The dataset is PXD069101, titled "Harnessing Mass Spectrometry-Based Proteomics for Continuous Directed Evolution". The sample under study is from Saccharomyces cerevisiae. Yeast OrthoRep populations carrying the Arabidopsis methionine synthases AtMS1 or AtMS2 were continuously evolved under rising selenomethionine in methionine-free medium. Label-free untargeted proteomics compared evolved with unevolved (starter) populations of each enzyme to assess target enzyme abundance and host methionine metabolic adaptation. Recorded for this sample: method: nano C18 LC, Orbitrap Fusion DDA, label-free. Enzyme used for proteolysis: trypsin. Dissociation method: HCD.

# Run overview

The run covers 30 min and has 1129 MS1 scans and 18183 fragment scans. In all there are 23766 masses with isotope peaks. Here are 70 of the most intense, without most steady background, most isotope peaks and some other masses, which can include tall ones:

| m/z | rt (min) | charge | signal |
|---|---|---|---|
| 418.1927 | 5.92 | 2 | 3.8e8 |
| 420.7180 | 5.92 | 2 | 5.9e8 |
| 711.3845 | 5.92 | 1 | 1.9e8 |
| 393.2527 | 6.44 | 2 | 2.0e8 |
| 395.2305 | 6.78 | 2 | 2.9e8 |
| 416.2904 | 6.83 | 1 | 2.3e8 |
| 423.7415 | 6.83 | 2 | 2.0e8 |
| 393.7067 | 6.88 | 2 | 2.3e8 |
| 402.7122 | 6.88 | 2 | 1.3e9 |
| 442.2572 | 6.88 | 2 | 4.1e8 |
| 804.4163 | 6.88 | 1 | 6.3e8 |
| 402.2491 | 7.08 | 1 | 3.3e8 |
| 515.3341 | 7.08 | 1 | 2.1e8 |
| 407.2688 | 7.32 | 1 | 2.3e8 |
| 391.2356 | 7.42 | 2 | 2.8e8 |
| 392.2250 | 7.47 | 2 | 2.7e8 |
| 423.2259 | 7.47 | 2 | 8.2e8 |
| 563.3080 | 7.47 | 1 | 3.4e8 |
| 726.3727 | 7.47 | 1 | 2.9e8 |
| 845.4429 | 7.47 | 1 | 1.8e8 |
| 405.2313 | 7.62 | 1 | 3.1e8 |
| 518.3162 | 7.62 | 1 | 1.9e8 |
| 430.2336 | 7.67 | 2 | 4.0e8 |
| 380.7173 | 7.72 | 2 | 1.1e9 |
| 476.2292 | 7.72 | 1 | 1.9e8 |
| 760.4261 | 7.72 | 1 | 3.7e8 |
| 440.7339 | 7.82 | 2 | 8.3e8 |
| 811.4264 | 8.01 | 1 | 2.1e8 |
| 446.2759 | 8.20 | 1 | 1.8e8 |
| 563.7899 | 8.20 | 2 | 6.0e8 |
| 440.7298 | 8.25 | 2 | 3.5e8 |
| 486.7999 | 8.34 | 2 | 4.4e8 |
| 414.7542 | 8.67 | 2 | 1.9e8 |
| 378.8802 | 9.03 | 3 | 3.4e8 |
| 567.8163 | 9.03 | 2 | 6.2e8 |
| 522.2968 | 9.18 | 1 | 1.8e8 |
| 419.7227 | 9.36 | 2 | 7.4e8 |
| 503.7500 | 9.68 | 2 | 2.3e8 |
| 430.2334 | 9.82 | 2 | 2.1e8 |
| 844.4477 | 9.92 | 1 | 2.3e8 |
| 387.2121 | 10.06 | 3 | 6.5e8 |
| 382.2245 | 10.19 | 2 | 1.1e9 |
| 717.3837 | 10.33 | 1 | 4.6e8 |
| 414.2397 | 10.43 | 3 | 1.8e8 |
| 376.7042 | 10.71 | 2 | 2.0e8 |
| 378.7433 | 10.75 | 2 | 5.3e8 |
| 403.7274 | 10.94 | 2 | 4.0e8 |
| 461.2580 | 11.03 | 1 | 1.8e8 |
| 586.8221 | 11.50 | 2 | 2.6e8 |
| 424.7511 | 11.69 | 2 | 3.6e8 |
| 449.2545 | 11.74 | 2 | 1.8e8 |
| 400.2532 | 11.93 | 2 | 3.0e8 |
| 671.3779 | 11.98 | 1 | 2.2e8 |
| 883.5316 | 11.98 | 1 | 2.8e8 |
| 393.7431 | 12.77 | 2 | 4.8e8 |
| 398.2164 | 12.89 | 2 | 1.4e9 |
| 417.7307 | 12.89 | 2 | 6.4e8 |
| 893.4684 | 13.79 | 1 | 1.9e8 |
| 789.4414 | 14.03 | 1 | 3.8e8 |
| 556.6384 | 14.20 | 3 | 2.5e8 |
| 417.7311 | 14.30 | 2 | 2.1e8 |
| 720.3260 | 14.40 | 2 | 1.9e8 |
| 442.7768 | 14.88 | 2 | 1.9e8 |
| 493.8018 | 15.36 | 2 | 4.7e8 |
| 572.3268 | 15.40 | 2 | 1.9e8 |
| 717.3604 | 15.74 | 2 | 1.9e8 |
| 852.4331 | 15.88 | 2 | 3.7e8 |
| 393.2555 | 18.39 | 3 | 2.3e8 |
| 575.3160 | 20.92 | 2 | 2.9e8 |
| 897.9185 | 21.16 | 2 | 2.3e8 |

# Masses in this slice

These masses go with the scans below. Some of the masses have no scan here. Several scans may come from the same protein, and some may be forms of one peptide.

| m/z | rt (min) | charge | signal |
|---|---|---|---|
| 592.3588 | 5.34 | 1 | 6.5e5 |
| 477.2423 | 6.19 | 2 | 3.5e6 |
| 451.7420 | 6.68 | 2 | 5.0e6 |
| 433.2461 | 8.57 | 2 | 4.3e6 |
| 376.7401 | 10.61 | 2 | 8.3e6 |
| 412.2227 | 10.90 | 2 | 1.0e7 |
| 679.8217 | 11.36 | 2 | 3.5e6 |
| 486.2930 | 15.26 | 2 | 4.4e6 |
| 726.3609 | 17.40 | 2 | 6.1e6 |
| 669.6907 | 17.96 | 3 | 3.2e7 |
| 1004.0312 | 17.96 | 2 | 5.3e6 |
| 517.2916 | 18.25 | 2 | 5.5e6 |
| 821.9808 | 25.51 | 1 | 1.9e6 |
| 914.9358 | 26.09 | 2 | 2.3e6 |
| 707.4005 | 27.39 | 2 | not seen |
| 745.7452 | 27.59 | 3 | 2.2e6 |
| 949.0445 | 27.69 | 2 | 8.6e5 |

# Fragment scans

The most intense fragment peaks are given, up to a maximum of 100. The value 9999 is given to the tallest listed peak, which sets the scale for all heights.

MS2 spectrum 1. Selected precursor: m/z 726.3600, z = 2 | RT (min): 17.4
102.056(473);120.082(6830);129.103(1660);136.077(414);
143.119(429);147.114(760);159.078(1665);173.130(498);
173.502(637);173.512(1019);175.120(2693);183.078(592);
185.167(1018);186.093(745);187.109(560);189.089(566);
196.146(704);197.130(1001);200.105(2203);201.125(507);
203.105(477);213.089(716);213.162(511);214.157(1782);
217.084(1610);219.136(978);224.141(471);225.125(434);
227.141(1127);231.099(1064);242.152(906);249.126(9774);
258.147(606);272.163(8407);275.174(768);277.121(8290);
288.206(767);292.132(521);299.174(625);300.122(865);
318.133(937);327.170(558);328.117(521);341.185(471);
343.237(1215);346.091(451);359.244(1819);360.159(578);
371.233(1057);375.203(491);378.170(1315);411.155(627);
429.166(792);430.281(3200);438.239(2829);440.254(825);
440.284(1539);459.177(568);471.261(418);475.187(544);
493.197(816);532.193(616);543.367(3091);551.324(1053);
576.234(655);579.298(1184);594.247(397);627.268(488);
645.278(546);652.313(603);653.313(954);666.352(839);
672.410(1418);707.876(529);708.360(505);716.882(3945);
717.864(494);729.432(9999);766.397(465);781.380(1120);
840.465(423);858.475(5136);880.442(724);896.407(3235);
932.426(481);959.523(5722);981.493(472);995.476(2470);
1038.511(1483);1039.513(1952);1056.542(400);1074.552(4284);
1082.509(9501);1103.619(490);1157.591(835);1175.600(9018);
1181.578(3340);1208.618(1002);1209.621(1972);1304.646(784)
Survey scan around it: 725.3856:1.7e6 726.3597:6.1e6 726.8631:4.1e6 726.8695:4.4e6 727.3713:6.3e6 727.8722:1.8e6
What each peak is:
175.12,y1
288.21,y2
359.24,y3
430.28,y4
543.37,y5
672.41,y6
729.43,y7
858.48,y8
959.52,y9
1074.55,y10
1175.60,y11
1304.65,y12
277.12,b2
378.17,b3
493.20,b4
594.25,b5
840.47,y8-H2O
471.26,y9-H2O 2+
1056.54,y10-H2O
1157.59,y11-H2O
579.30,y11-H2O 2+
360.16,b3-H2O
475.19,b4-H2O
576.23,b5-H2O
249.13,a2
189.09,int. TD-CO
203.11,int. ET-CO
213.09,int. ET-H2O
217.08,int. TD
231.10,int. ET
300.12,int. TDT-H2O
318.13,int. TDT
102.06,imm. E
120.08,imm. F
Best hit: FETDTEGEIAAIR
Estimated probability: 99%
Not ruled out: n/a
From: C-1-tetrahydrofolate synthase, cytoplasmic (ADE3, P07245)
Likely co-fragmented peptide: TGLVSVDDDIYQK, 2+, precursor 726.87. Ions: y1 147.11, b2 159.08, b3 272.16, y2 275.17, b4 371.23, y3 438.24, y4 551.32, y5 666.35, y6 781.38, y7 896.41, y8 995.48, y9 1082.51, y10 1181.58

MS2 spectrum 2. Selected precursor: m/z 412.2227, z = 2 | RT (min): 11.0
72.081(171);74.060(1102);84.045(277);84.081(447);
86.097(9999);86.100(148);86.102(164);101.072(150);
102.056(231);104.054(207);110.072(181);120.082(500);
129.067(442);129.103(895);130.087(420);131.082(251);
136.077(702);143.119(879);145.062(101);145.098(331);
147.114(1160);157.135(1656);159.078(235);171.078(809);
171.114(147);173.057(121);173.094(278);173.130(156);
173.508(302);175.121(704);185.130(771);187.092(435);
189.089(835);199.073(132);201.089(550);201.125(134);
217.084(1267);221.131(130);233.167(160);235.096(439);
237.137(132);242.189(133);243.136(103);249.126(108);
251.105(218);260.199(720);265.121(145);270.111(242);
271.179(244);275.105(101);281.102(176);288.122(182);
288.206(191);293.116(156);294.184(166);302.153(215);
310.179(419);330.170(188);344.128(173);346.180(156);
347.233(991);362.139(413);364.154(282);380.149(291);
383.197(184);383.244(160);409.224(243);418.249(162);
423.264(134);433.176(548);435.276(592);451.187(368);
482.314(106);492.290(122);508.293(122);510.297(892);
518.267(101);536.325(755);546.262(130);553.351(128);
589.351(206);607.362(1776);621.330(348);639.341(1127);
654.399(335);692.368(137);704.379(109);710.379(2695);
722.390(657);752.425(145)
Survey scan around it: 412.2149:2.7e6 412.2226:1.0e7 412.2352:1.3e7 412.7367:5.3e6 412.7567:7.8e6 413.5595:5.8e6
What each peak is:
175.12,y1
288.21,y2
435.28,y3
536.33,y4
607.36,y5
722.39,y6
217.08,b2
288.12,b3
271.18,y2-NH3
418.25,y3-NH3
589.35,y5-H2O
704.38,y6-H2O
199.07,b2-H2O
270.11,b3-H2O
74.06,a1
189.09,a2
145.10,int. AT-CO
173.09,int. AT
221.13,int. TF-CO
249.13,int. TF
86.10,imm. L/I
120.08,imm. F
Best hit: TDATFIR
Estimated probability: 99%
Not ruled out: n/a
From: 26S proteasome regulatory subunit 7 homolog (RPT1, P33299)
Likely co-fragmented peptide: IAEYSLK, 2+, precursor 412.24. Ions: y1 147.11, b2 185.13, y2 260.20, y3 347.23, y4 510.30, y5 639.34, y6 710.38

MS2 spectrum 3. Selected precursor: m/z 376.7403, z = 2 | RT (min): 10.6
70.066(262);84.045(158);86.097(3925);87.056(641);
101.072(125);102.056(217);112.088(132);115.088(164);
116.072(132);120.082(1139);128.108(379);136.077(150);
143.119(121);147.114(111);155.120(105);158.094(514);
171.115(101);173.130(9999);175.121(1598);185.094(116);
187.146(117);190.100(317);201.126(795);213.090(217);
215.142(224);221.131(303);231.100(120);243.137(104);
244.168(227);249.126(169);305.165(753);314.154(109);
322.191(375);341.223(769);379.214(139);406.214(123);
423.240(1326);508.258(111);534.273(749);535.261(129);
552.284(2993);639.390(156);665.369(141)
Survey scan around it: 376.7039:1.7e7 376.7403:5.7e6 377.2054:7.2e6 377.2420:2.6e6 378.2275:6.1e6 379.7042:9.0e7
What each peak is:
147.11,y1
244.17,y2
341.22,y3
639.39,y6
171.12,b2
143.12,a2
70.07,imm. P
84.05,imm. Q-NH3
86.10,imm. L/I
101.07,imm. Q
Best hit: IGIQPPK
Estimated probability: 95%
Not ruled out: n/a
From: Succinate--CoA ligase [ADP-forming] subunit alpha, mitochondrial (LSC1, P53598)

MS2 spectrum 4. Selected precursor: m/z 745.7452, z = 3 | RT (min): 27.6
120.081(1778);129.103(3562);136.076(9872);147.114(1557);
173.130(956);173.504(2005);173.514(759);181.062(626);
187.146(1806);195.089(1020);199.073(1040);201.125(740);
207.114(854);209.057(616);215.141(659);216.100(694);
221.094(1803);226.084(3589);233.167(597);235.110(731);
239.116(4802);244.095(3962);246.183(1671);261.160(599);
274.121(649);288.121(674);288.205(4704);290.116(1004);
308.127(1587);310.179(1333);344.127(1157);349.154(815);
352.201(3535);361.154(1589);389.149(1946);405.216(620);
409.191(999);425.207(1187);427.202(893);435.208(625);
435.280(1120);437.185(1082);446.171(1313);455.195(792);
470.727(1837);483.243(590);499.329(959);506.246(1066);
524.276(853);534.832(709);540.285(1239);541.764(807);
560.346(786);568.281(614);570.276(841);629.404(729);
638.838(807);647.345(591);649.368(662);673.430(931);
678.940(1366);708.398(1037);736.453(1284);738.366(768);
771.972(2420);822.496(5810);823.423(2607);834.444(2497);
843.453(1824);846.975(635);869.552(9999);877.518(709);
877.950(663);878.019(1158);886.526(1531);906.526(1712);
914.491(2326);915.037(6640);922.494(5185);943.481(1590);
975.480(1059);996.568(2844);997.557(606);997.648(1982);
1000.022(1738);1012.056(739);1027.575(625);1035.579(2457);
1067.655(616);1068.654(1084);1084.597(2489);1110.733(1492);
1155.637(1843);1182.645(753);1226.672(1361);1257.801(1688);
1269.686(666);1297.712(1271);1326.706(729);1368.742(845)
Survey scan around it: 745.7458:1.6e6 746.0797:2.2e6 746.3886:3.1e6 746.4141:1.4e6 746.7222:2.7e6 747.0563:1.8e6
What each peak is:
147.11,y1
246.18,y2
560.35,y5
673.43,y6
869.55,y8
435.28,y8 2+
997.65,y9
499.33,y9 2+
1110.73,y10
1257.80,y11
629.40,y11 2+
678.94,y12 2+
736.45,y13 2+
771.97,y14 2+
822.50,y15 2+
886.53,y16 2+
915.04,y17 2+
996.57,y18 2+
244.10,b2
129.10,y1-H2O
215.14,y4-NH3 2+
877.52,y16-H2O 2+
878.02,y16-NH3 2+
906.53,y17-NH3 2+
226.08,b2-H2O
389.15,b3-H2O
446.17,b4-H2O
216.10,a2
173.13,int. SI-CO
201.13,int. SI
221.09,int. YG
233.17,int. FL-CO
261.16,int. FL
288.12,int. TAD
349.15,int. YGQ
120.08,imm. F
136.08,imm. Y
Best hit: ENYGQTADVFLKPVINSIVK
Estimated probability: 99%
Not ruled out: n/a
From: Phosphoglucomutase 1 (PGM1, P33401)

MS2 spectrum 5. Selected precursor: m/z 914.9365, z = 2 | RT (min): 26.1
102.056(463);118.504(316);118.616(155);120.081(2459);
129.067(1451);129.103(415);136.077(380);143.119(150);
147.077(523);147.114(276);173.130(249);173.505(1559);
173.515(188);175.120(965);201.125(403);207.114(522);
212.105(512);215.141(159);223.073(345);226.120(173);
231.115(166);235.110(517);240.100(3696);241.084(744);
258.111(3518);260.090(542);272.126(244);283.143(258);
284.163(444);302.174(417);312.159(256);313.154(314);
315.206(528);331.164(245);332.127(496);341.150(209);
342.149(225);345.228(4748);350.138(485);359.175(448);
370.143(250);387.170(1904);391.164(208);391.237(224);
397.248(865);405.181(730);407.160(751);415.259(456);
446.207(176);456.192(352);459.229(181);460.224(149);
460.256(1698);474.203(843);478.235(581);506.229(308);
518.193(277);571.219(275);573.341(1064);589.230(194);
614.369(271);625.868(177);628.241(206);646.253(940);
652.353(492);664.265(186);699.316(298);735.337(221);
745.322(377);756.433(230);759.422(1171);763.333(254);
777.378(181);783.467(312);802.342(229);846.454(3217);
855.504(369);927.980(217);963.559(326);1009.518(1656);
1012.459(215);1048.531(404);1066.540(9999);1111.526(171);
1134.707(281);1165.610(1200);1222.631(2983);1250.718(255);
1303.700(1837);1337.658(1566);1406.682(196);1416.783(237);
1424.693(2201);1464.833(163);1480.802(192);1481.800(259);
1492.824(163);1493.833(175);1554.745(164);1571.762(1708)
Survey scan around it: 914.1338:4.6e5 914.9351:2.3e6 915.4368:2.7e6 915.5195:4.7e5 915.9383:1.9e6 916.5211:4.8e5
What each peak is:
175.12,y1
345.23,y3
460.26,y4
573.34,y5
759.42,y6
846.45,y7
1009.52,y8
1066.54,y9
1165.61,y10
1222.63,y11
1337.66,y12
1424.69,y13
1571.76,y14
258.11,b2
405.18,b3
664.27,b6
763.33,b7
1048.53,y9-H2O
1406.68,y13-H2O
1554.75,y14-NH3
777.38,y14-H2O 2+
240.10,b2-H2O
241.08,b2-NH3
387.17,b3-H2O
474.20,b4-H2O
589.23,b5-H2O
646.25,b6-H2O
745.32,b7-H2O
802.34,b8-H2O
102.06,a1
735.34,a7
207.11,int. FS-CO
235.11,int. FS
260.09,int. SDG
272.13,int. DGV
332.13,int. FSD-H2O
350.14,int. FSD
407.16,int. FSDG
120.08,imm. F
136.08,imm. Y
Best hit: EQFSDGVGYSWIDGLR
Estimated probability: 99%
Not ruled out: n/a
From: Asparagine synthetase [glutamine-hydrolyzing] 2 (ASN2, P49090)

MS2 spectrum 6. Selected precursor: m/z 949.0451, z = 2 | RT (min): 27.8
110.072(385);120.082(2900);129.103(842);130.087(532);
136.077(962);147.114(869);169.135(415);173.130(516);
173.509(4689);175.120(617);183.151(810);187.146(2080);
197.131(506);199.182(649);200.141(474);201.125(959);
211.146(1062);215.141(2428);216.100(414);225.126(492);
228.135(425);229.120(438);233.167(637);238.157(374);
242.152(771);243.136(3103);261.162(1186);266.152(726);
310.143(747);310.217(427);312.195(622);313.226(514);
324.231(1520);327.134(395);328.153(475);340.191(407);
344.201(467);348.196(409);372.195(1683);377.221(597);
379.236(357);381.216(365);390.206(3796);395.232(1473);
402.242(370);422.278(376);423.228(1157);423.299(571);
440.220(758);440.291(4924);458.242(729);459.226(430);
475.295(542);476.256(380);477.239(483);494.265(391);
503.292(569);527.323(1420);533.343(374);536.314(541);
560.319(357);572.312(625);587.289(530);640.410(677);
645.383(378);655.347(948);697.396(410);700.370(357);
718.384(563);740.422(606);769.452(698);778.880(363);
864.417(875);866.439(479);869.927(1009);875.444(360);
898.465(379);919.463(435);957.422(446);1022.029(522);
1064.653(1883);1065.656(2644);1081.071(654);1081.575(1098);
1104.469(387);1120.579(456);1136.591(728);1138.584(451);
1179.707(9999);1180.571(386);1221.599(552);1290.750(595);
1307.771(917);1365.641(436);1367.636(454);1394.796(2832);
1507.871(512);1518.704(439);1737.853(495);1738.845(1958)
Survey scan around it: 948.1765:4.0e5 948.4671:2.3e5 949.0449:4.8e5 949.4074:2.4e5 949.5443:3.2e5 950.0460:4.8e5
What each peak is:
147.11,y1
440.29,y4
527.32,y5
640.41,y6
769.45,y7
1179.71,y11
1307.77,y12
1394.80,y13
1507.87,y14
243.14,b2
390.21,b3
503.29,b4
718.38,b6
129.10,y1-H2O
130.09,y1-NH3
422.28,y4-H2O
1064.65,y10-H2O
1290.75,y12-NH3
645.38,y12-H2O 2+
225.13,b2-H2O
372.20,b3-H2O
572.31,b5-H2O
700.37,b6-H2O
215.14,a2
475.30,a4
169.14,int. PV-CO
173.13,int. LS-CO
197.13,int. PV
201.13,int. LS
216.10,int. SQ
233.17,int. IF-CO
261.16,int. IF
348.20,int. FLS
381.22,int. SPPV
395.23,int. LSPP
476.26,int. FLSQ
120.08,imm. F
Best hit: EIFLSQPSLLELSPPVK
Estimated probability: 99%
Not ruled out: n/a
From: Serine/threonine-protein phosphatase PP-Z1 (PPZ1, P26570)

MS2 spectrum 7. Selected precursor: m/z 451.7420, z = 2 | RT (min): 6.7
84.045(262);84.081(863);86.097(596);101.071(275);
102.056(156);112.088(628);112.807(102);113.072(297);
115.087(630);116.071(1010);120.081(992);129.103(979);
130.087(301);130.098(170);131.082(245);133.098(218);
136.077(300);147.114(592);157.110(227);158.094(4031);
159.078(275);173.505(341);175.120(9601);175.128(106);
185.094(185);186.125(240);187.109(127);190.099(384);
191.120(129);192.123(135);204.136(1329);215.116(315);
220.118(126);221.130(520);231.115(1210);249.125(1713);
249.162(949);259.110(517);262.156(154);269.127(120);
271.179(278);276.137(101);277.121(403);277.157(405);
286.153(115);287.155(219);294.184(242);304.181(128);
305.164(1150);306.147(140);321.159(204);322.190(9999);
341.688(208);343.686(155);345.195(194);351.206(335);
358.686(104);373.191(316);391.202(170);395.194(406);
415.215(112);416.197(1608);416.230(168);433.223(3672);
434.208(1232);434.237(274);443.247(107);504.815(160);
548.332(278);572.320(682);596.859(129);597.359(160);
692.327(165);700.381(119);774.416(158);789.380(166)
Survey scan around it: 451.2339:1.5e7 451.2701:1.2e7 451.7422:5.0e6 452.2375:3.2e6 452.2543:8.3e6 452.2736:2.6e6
What each peak is:
175.12,y1
262.16,y2
572.32,y5
700.38,y6
157.11,y1-H2O
158.09,y1-NH3
341.69,y6-H2O 2+
185.09,b2-H2O
84.05,imm. Q-NH3
101.07,imm. Q
112.09,imm. R-NH3
Best hit: TTQPVNSR
Estimated probability: 95%
Not ruled out: n/a
From: Ubiquitin-activating enzyme E1 1 (UBA1, P22515)

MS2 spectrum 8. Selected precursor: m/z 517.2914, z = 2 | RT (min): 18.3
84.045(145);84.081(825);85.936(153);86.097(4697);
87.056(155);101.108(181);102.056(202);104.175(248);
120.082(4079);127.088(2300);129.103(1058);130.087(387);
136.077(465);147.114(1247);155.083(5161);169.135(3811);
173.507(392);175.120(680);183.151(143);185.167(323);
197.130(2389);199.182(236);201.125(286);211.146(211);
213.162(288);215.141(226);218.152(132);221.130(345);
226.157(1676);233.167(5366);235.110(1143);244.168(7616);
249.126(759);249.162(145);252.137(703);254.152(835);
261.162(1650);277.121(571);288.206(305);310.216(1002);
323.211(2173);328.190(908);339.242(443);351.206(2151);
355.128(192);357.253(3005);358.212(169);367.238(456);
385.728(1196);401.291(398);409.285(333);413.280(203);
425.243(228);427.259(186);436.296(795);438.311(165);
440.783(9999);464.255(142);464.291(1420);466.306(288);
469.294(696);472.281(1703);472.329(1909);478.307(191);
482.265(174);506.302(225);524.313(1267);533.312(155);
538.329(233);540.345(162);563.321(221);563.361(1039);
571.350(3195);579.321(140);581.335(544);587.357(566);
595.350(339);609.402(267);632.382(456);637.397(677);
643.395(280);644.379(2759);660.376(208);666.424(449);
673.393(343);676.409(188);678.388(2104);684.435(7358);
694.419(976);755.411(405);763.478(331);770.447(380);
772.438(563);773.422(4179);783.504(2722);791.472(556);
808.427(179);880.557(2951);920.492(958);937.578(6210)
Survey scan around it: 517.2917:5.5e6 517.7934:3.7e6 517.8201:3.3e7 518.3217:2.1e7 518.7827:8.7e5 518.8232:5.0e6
What each peak is:
147.11,y1
644.38,y6
773.42,y7
920.49,y8
261.16,b2
129.10,y1-H2O
130.09,y1-NH3
755.41,y7-H2O
233.17,a2
84.05,imm. E-H2O
84.08,imm. K-NH3
86.10,imm. L/I
101.11,imm. K
102.06,imm. E
120.08,imm. F
Best hit: IFEQGQALK
Estimated probability: 55%
Not ruled out: n/a
From: COP9 signalosome complex subunit 10 (RRI2, Q12348), if the peptide is right

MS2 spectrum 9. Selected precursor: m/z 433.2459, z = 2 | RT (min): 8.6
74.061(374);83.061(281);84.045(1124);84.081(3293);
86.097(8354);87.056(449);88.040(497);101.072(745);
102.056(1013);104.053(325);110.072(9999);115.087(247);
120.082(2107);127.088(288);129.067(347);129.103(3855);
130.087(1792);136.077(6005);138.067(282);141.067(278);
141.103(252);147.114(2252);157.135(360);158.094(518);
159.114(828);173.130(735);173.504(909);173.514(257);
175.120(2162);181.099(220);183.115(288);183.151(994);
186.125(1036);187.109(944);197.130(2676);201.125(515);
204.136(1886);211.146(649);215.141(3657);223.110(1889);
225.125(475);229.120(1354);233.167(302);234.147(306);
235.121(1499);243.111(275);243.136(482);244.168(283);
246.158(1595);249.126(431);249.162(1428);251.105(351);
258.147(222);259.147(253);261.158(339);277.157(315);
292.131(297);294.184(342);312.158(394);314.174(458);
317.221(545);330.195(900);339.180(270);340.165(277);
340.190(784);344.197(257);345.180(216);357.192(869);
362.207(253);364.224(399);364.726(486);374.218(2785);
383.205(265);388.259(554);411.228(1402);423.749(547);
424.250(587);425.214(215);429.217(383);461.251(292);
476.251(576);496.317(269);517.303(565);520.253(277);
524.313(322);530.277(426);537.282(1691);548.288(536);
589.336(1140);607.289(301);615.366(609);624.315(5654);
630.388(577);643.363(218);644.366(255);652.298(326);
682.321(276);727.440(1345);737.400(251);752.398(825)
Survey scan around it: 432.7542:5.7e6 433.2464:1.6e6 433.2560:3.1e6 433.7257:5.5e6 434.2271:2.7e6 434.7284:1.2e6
What each peak is:
147.11,y1
234.15,y2
362.21,y3
476.25,y4
589.34,y5
752.40,y6
277.16,b2
129.10,y1-H2O
130.09,y1-NH3
344.20,y3-H2O
345.18,y3-NH3
259.15,b2-H2O
249.16,a2
84.05,imm. Q-NH3
84.08,imm. K-NH3
86.10,imm. L/I
87.06,imm. N
101.07,imm. Q
136.08,imm. Y
Best hit: IYLNQSK
Estimated probability: 99%
Not ruled out: n/a
From: FACT complex subunit POB3 (POB3, Q04636)
Likely co-fragmented peptide: HPLEALGK, 2+, precursor 432.75. Ions: y2 204.14, b2 235.12, y3 317.22, y4 388.26, y5 517.30, b5 548.29, y6 630.39, y7 727.44

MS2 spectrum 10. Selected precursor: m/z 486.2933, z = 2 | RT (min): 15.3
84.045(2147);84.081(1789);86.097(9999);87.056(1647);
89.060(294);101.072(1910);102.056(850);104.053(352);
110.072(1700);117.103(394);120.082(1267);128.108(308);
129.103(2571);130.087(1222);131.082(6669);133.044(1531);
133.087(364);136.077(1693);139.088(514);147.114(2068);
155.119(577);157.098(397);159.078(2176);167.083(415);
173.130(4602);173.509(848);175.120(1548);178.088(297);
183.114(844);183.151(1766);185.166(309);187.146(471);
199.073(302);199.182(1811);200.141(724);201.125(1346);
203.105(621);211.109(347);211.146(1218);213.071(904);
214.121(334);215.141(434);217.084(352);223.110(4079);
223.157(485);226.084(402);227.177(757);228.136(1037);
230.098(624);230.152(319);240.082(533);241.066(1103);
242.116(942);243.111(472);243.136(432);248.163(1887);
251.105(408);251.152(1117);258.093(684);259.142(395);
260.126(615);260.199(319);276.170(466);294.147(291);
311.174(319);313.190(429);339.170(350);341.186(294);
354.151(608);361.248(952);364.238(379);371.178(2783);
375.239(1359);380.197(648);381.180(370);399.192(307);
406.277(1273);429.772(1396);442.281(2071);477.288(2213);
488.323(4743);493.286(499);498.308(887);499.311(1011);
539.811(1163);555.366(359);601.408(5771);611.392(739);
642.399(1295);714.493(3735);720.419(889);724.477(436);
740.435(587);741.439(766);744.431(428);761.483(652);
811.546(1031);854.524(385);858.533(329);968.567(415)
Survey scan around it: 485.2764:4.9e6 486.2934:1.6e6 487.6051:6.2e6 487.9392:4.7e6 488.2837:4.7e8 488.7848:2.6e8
What each peak is:
175.12,y1
276.17,y2
375.24,y3
488.32,y4
601.41,y5
714.49,y6
811.55,y7
406.28,y7 2+
258.09,b2
371.18,b3
259.14,y2-NH3
240.08,b2-H2O
133.04,a1
230.10,a2
477.29,p-H2O 2+
86.10,imm. L/I
Best hit: C[Carbamidomethyl]PIILVTR
Estimated probability: 99%
Not ruled out: n/a
From: Pyruvate kinase 1 (CDC19, P00549) (or a close relative)

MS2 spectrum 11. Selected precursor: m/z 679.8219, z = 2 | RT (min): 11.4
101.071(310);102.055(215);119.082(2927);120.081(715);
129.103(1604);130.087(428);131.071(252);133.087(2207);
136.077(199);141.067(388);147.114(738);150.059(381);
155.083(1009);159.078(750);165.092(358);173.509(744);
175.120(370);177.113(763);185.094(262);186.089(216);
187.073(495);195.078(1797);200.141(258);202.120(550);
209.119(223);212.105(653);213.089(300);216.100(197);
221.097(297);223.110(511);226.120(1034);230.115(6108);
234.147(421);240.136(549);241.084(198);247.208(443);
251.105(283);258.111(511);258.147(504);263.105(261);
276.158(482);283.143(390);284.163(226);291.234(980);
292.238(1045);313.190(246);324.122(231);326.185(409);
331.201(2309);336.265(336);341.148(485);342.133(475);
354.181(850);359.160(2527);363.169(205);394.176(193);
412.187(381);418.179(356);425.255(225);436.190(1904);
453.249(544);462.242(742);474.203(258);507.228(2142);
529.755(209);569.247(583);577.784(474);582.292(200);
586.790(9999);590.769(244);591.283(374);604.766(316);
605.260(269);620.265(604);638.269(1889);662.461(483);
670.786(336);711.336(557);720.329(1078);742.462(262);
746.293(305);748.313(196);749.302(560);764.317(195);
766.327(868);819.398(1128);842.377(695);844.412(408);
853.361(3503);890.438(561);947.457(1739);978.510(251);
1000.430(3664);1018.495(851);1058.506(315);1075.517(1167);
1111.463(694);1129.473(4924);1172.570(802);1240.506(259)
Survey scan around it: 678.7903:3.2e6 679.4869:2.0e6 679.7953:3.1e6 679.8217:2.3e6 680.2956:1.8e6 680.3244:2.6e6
What each peak is:
147.11,y1
234.15,y2
331.20,y3
462.24,y4
591.28,y5
720.33,y6
819.40,y7
890.44,y8
947.46,y9
1018.50,y10
1075.52,y11
1172.57,y12
586.79,y12 2+
187.07,b2
341.15,b4
412.19,b5
129.10,y1-H2O
130.09,y1-NH3
313.19,y3-H2O
529.76,y11-NH3 2+
577.78,y12-H2O 2+
394.18,b5-H2O
159.08,a2
186.09,int. GAG
226.12,int. PGA
283.14,int. PGAG
354.18,int. PGAGA
453.25,int. PGAGAV
102.06,imm. E
Best hit: GEPGAGAVEEMPSK
Estimated probability: 99%
Not ruled out: n/a
From: Protein HGH1 (HGH1, P48362)

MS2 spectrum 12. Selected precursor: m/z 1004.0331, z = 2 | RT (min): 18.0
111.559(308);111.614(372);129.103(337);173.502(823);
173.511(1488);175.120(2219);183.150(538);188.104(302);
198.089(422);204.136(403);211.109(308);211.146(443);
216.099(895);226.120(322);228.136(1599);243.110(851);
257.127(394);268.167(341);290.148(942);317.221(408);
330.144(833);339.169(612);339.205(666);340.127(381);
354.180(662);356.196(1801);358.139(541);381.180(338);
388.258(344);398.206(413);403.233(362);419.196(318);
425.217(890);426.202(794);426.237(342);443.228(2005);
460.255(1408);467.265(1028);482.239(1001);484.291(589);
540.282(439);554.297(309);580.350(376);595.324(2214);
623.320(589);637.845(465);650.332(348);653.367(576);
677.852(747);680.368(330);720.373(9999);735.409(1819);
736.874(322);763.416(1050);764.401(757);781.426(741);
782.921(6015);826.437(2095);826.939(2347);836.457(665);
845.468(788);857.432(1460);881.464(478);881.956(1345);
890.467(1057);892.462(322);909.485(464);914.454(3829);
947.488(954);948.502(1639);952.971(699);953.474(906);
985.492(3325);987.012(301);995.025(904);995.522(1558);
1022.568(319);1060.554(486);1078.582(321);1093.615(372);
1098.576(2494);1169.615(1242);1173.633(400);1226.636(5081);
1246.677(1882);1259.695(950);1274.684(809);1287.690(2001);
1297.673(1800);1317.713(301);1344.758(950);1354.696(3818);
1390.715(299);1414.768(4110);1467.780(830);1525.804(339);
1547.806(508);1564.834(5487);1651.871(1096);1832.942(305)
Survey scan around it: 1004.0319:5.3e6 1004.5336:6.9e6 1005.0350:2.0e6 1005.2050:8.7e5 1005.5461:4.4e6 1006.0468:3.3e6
What each peak is:
175.12,y1
290.15,y2
403.23,y3
460.26,y4
623.32,y5
720.37,y6
857.43,y7
914.45,y8
985.49,y9
1098.58,y10
1169.62,y11
1226.64,y12
1297.67,y13
1354.70,y14
677.85,y14 2+
1467.78,y15
1564.83,y16
782.92,y16 2+
1651.87,y17
826.44,y17 2+
890.47,y18 2+
947.49,y19 2+
228.14,b2
356.20,b3
443.23,b4
540.28,b5
653.37,b6
781.43,b8
909.49,b10
1022.57,b11
1093.62,b12
1287.69,b14
1547.81,b16
1832.94,b19
881.46,y18-H2O 2+
881.96,y18-NH3 2+
211.11,b2-NH3
339.17,b3-NH3
425.22,b4-H2O
426.20,b4-NH3
763.42,b8-H2O
764.40,b8-NH3
892.46,b10-NH3
1259.70,a14
995.03,p-H2O 2+
995.52,p-NH3 2+
183.15,int. PL-CO
188.10,int. QS-CO
198.09,int. QS-H2O
211.15,int. PL
216.10,int. QS
243.11,int. NQ
257.13,int. GAGA
268.17,int. PLG
330.14,int. NQS
339.21,int. PLGA
426.24,int. QSPL
467.27,int. PLGAGA
826.94,y17 2+ M+1
Best hit: LNQSPLGAGALAGHPYGIDR
Estimated probability: 99%
Not ruled out: n/a
From: Argininosuccinate lyase (ARG4, P04076)

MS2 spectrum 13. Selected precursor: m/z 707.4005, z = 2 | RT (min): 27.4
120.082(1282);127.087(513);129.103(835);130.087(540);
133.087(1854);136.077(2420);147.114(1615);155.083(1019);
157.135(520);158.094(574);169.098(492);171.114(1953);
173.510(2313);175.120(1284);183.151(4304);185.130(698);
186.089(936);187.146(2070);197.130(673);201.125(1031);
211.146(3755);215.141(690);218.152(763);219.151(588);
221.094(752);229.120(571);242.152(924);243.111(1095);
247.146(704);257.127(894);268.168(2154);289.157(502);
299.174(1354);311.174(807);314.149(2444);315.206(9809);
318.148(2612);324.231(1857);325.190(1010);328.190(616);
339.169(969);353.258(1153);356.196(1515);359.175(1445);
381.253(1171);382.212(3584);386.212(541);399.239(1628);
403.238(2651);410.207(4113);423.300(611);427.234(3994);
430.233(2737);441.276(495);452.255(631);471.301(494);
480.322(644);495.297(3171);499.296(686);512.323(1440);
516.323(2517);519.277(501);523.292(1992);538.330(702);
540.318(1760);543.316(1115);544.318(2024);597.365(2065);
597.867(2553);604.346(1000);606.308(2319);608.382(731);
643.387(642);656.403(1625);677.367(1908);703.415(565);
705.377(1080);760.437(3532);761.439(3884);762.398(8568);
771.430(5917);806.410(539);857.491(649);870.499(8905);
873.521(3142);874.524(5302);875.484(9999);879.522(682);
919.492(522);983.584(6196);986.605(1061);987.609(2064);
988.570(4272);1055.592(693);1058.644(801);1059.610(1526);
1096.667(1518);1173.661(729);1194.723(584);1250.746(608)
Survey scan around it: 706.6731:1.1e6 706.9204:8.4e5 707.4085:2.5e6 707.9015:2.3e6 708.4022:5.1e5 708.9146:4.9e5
What each peak is:
147.11,y1
218.15,y2
315.21,y3
430.23,y4
543.32,y5
656.40,y6
771.43,y7
870.50,y8
983.58,y9
1096.67,y10
597.37,y11 2+
1250.75,y12
221.09,b2
318.15,b3
544.32,b5
643.39,b6
129.10,y1-H2O
130.09,y1-NH3
201.13,y2-NH3
516.32,a5
268.17,int. GPL
324.23,int. PLL
328.19,int. LVD
381.25,int. GPLL
423.30,int. PLLV
441.28,int. LLVD
538.33,int. PLLVD
136.08,imm. Y
597.87,y11 2+ M+1
Best hit: YGPLLVDIIDPAK
Estimated probability: 90%
Not ruled out: n/a
From: Phosphoglucomutase 1 (PGM1, P33401)

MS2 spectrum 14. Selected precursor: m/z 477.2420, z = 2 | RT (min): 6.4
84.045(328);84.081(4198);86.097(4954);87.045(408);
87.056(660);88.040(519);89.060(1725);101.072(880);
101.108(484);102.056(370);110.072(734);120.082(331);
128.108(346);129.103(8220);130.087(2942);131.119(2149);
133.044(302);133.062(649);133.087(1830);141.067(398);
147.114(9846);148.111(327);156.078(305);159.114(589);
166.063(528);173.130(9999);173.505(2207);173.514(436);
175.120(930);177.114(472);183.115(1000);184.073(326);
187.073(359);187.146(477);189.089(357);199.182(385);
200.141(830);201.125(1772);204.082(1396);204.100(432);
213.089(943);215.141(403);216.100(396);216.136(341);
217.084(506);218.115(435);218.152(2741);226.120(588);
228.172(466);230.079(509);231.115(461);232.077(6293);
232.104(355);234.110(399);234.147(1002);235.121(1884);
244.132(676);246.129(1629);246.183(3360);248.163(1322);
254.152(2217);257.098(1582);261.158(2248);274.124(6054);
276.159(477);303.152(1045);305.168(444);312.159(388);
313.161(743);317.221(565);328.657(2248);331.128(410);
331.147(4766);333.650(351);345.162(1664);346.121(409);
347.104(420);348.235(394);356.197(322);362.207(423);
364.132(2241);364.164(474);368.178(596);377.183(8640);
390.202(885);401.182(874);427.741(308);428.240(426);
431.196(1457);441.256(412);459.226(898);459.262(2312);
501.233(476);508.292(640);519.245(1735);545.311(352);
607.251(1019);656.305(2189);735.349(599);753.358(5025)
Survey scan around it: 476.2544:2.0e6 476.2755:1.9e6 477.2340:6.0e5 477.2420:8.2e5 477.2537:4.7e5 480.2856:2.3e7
What each peak is:
147.11,y1
276.16,y2
390.20,y3
519.25,y4
656.31,y5
328.66,y5 2+
753.36,y6
377.18,y6 2+
201.13,b2
129.10,y1-H2O
130.09,y1-NH3
501.23,y4-H2O
735.35,y6-H2O
368.18,y6-H2O 2+
183.12,b2-H2O
173.13,a2
364.16,int. PHE
607.25,int. PHENE
84.05,imm. E-H2O
84.08,imm. K-NH3
87.06,imm. N
101.11,imm. K
102.06,imm. E
110.07,imm. H
Best hit: TVPHENEK
Estimated probability: 99%
Not ruled out: n/a
From: Vesicle-associated membrane protein-associated protein SCS2 (SCS2, P40075)

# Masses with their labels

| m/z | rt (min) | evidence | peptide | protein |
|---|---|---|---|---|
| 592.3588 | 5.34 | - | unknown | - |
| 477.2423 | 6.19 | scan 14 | TVPHENEK | SCS2 |
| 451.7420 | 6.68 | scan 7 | TTQPVNSR | UBA1 |
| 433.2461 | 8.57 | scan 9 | IYLNQSK | POB3 |
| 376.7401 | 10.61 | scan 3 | IGIQPPK | LSC1 |
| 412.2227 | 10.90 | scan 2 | TDATFIR | RPT1 |
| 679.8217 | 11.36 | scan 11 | GEPGAGAVEEMPSK | HGH1 |
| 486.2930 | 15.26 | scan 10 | C[Carbamidomethyl]PIILVTR | CDC19 (or a close relative) |
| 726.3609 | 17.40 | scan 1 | FETDTEGEIAAIR | ADE3 |
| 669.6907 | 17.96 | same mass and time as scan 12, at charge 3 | LNQSPLGAGALAGHPYGIDR | ARG4 |
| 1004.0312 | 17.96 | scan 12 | LNQSPLGAGALAGHPYGIDR | ARG4 |
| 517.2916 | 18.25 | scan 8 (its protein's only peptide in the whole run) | IFEQGQALK (uncertain) | RRI2, if the peptide is right (rests on one peptide) |
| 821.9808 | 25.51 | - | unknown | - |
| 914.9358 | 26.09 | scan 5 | EQFSDGVGYSWIDGLR | ASN2 |
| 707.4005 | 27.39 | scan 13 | YGPLLVDIIDPAK | PGM1 |
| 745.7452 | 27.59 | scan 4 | ENYGQTADVFLKPVINSIVK | PGM1 |
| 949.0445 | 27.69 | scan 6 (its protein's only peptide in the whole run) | EIFLSQPSLLELSPPVK | PPZ1 (rests on one peptide) |

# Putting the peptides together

- Scans 4 and 13: 2 peptides of Phosphoglucomutase 1 (PGM1, P33401). These scans cover residues 180-192 and 534-553 of its 570 residues.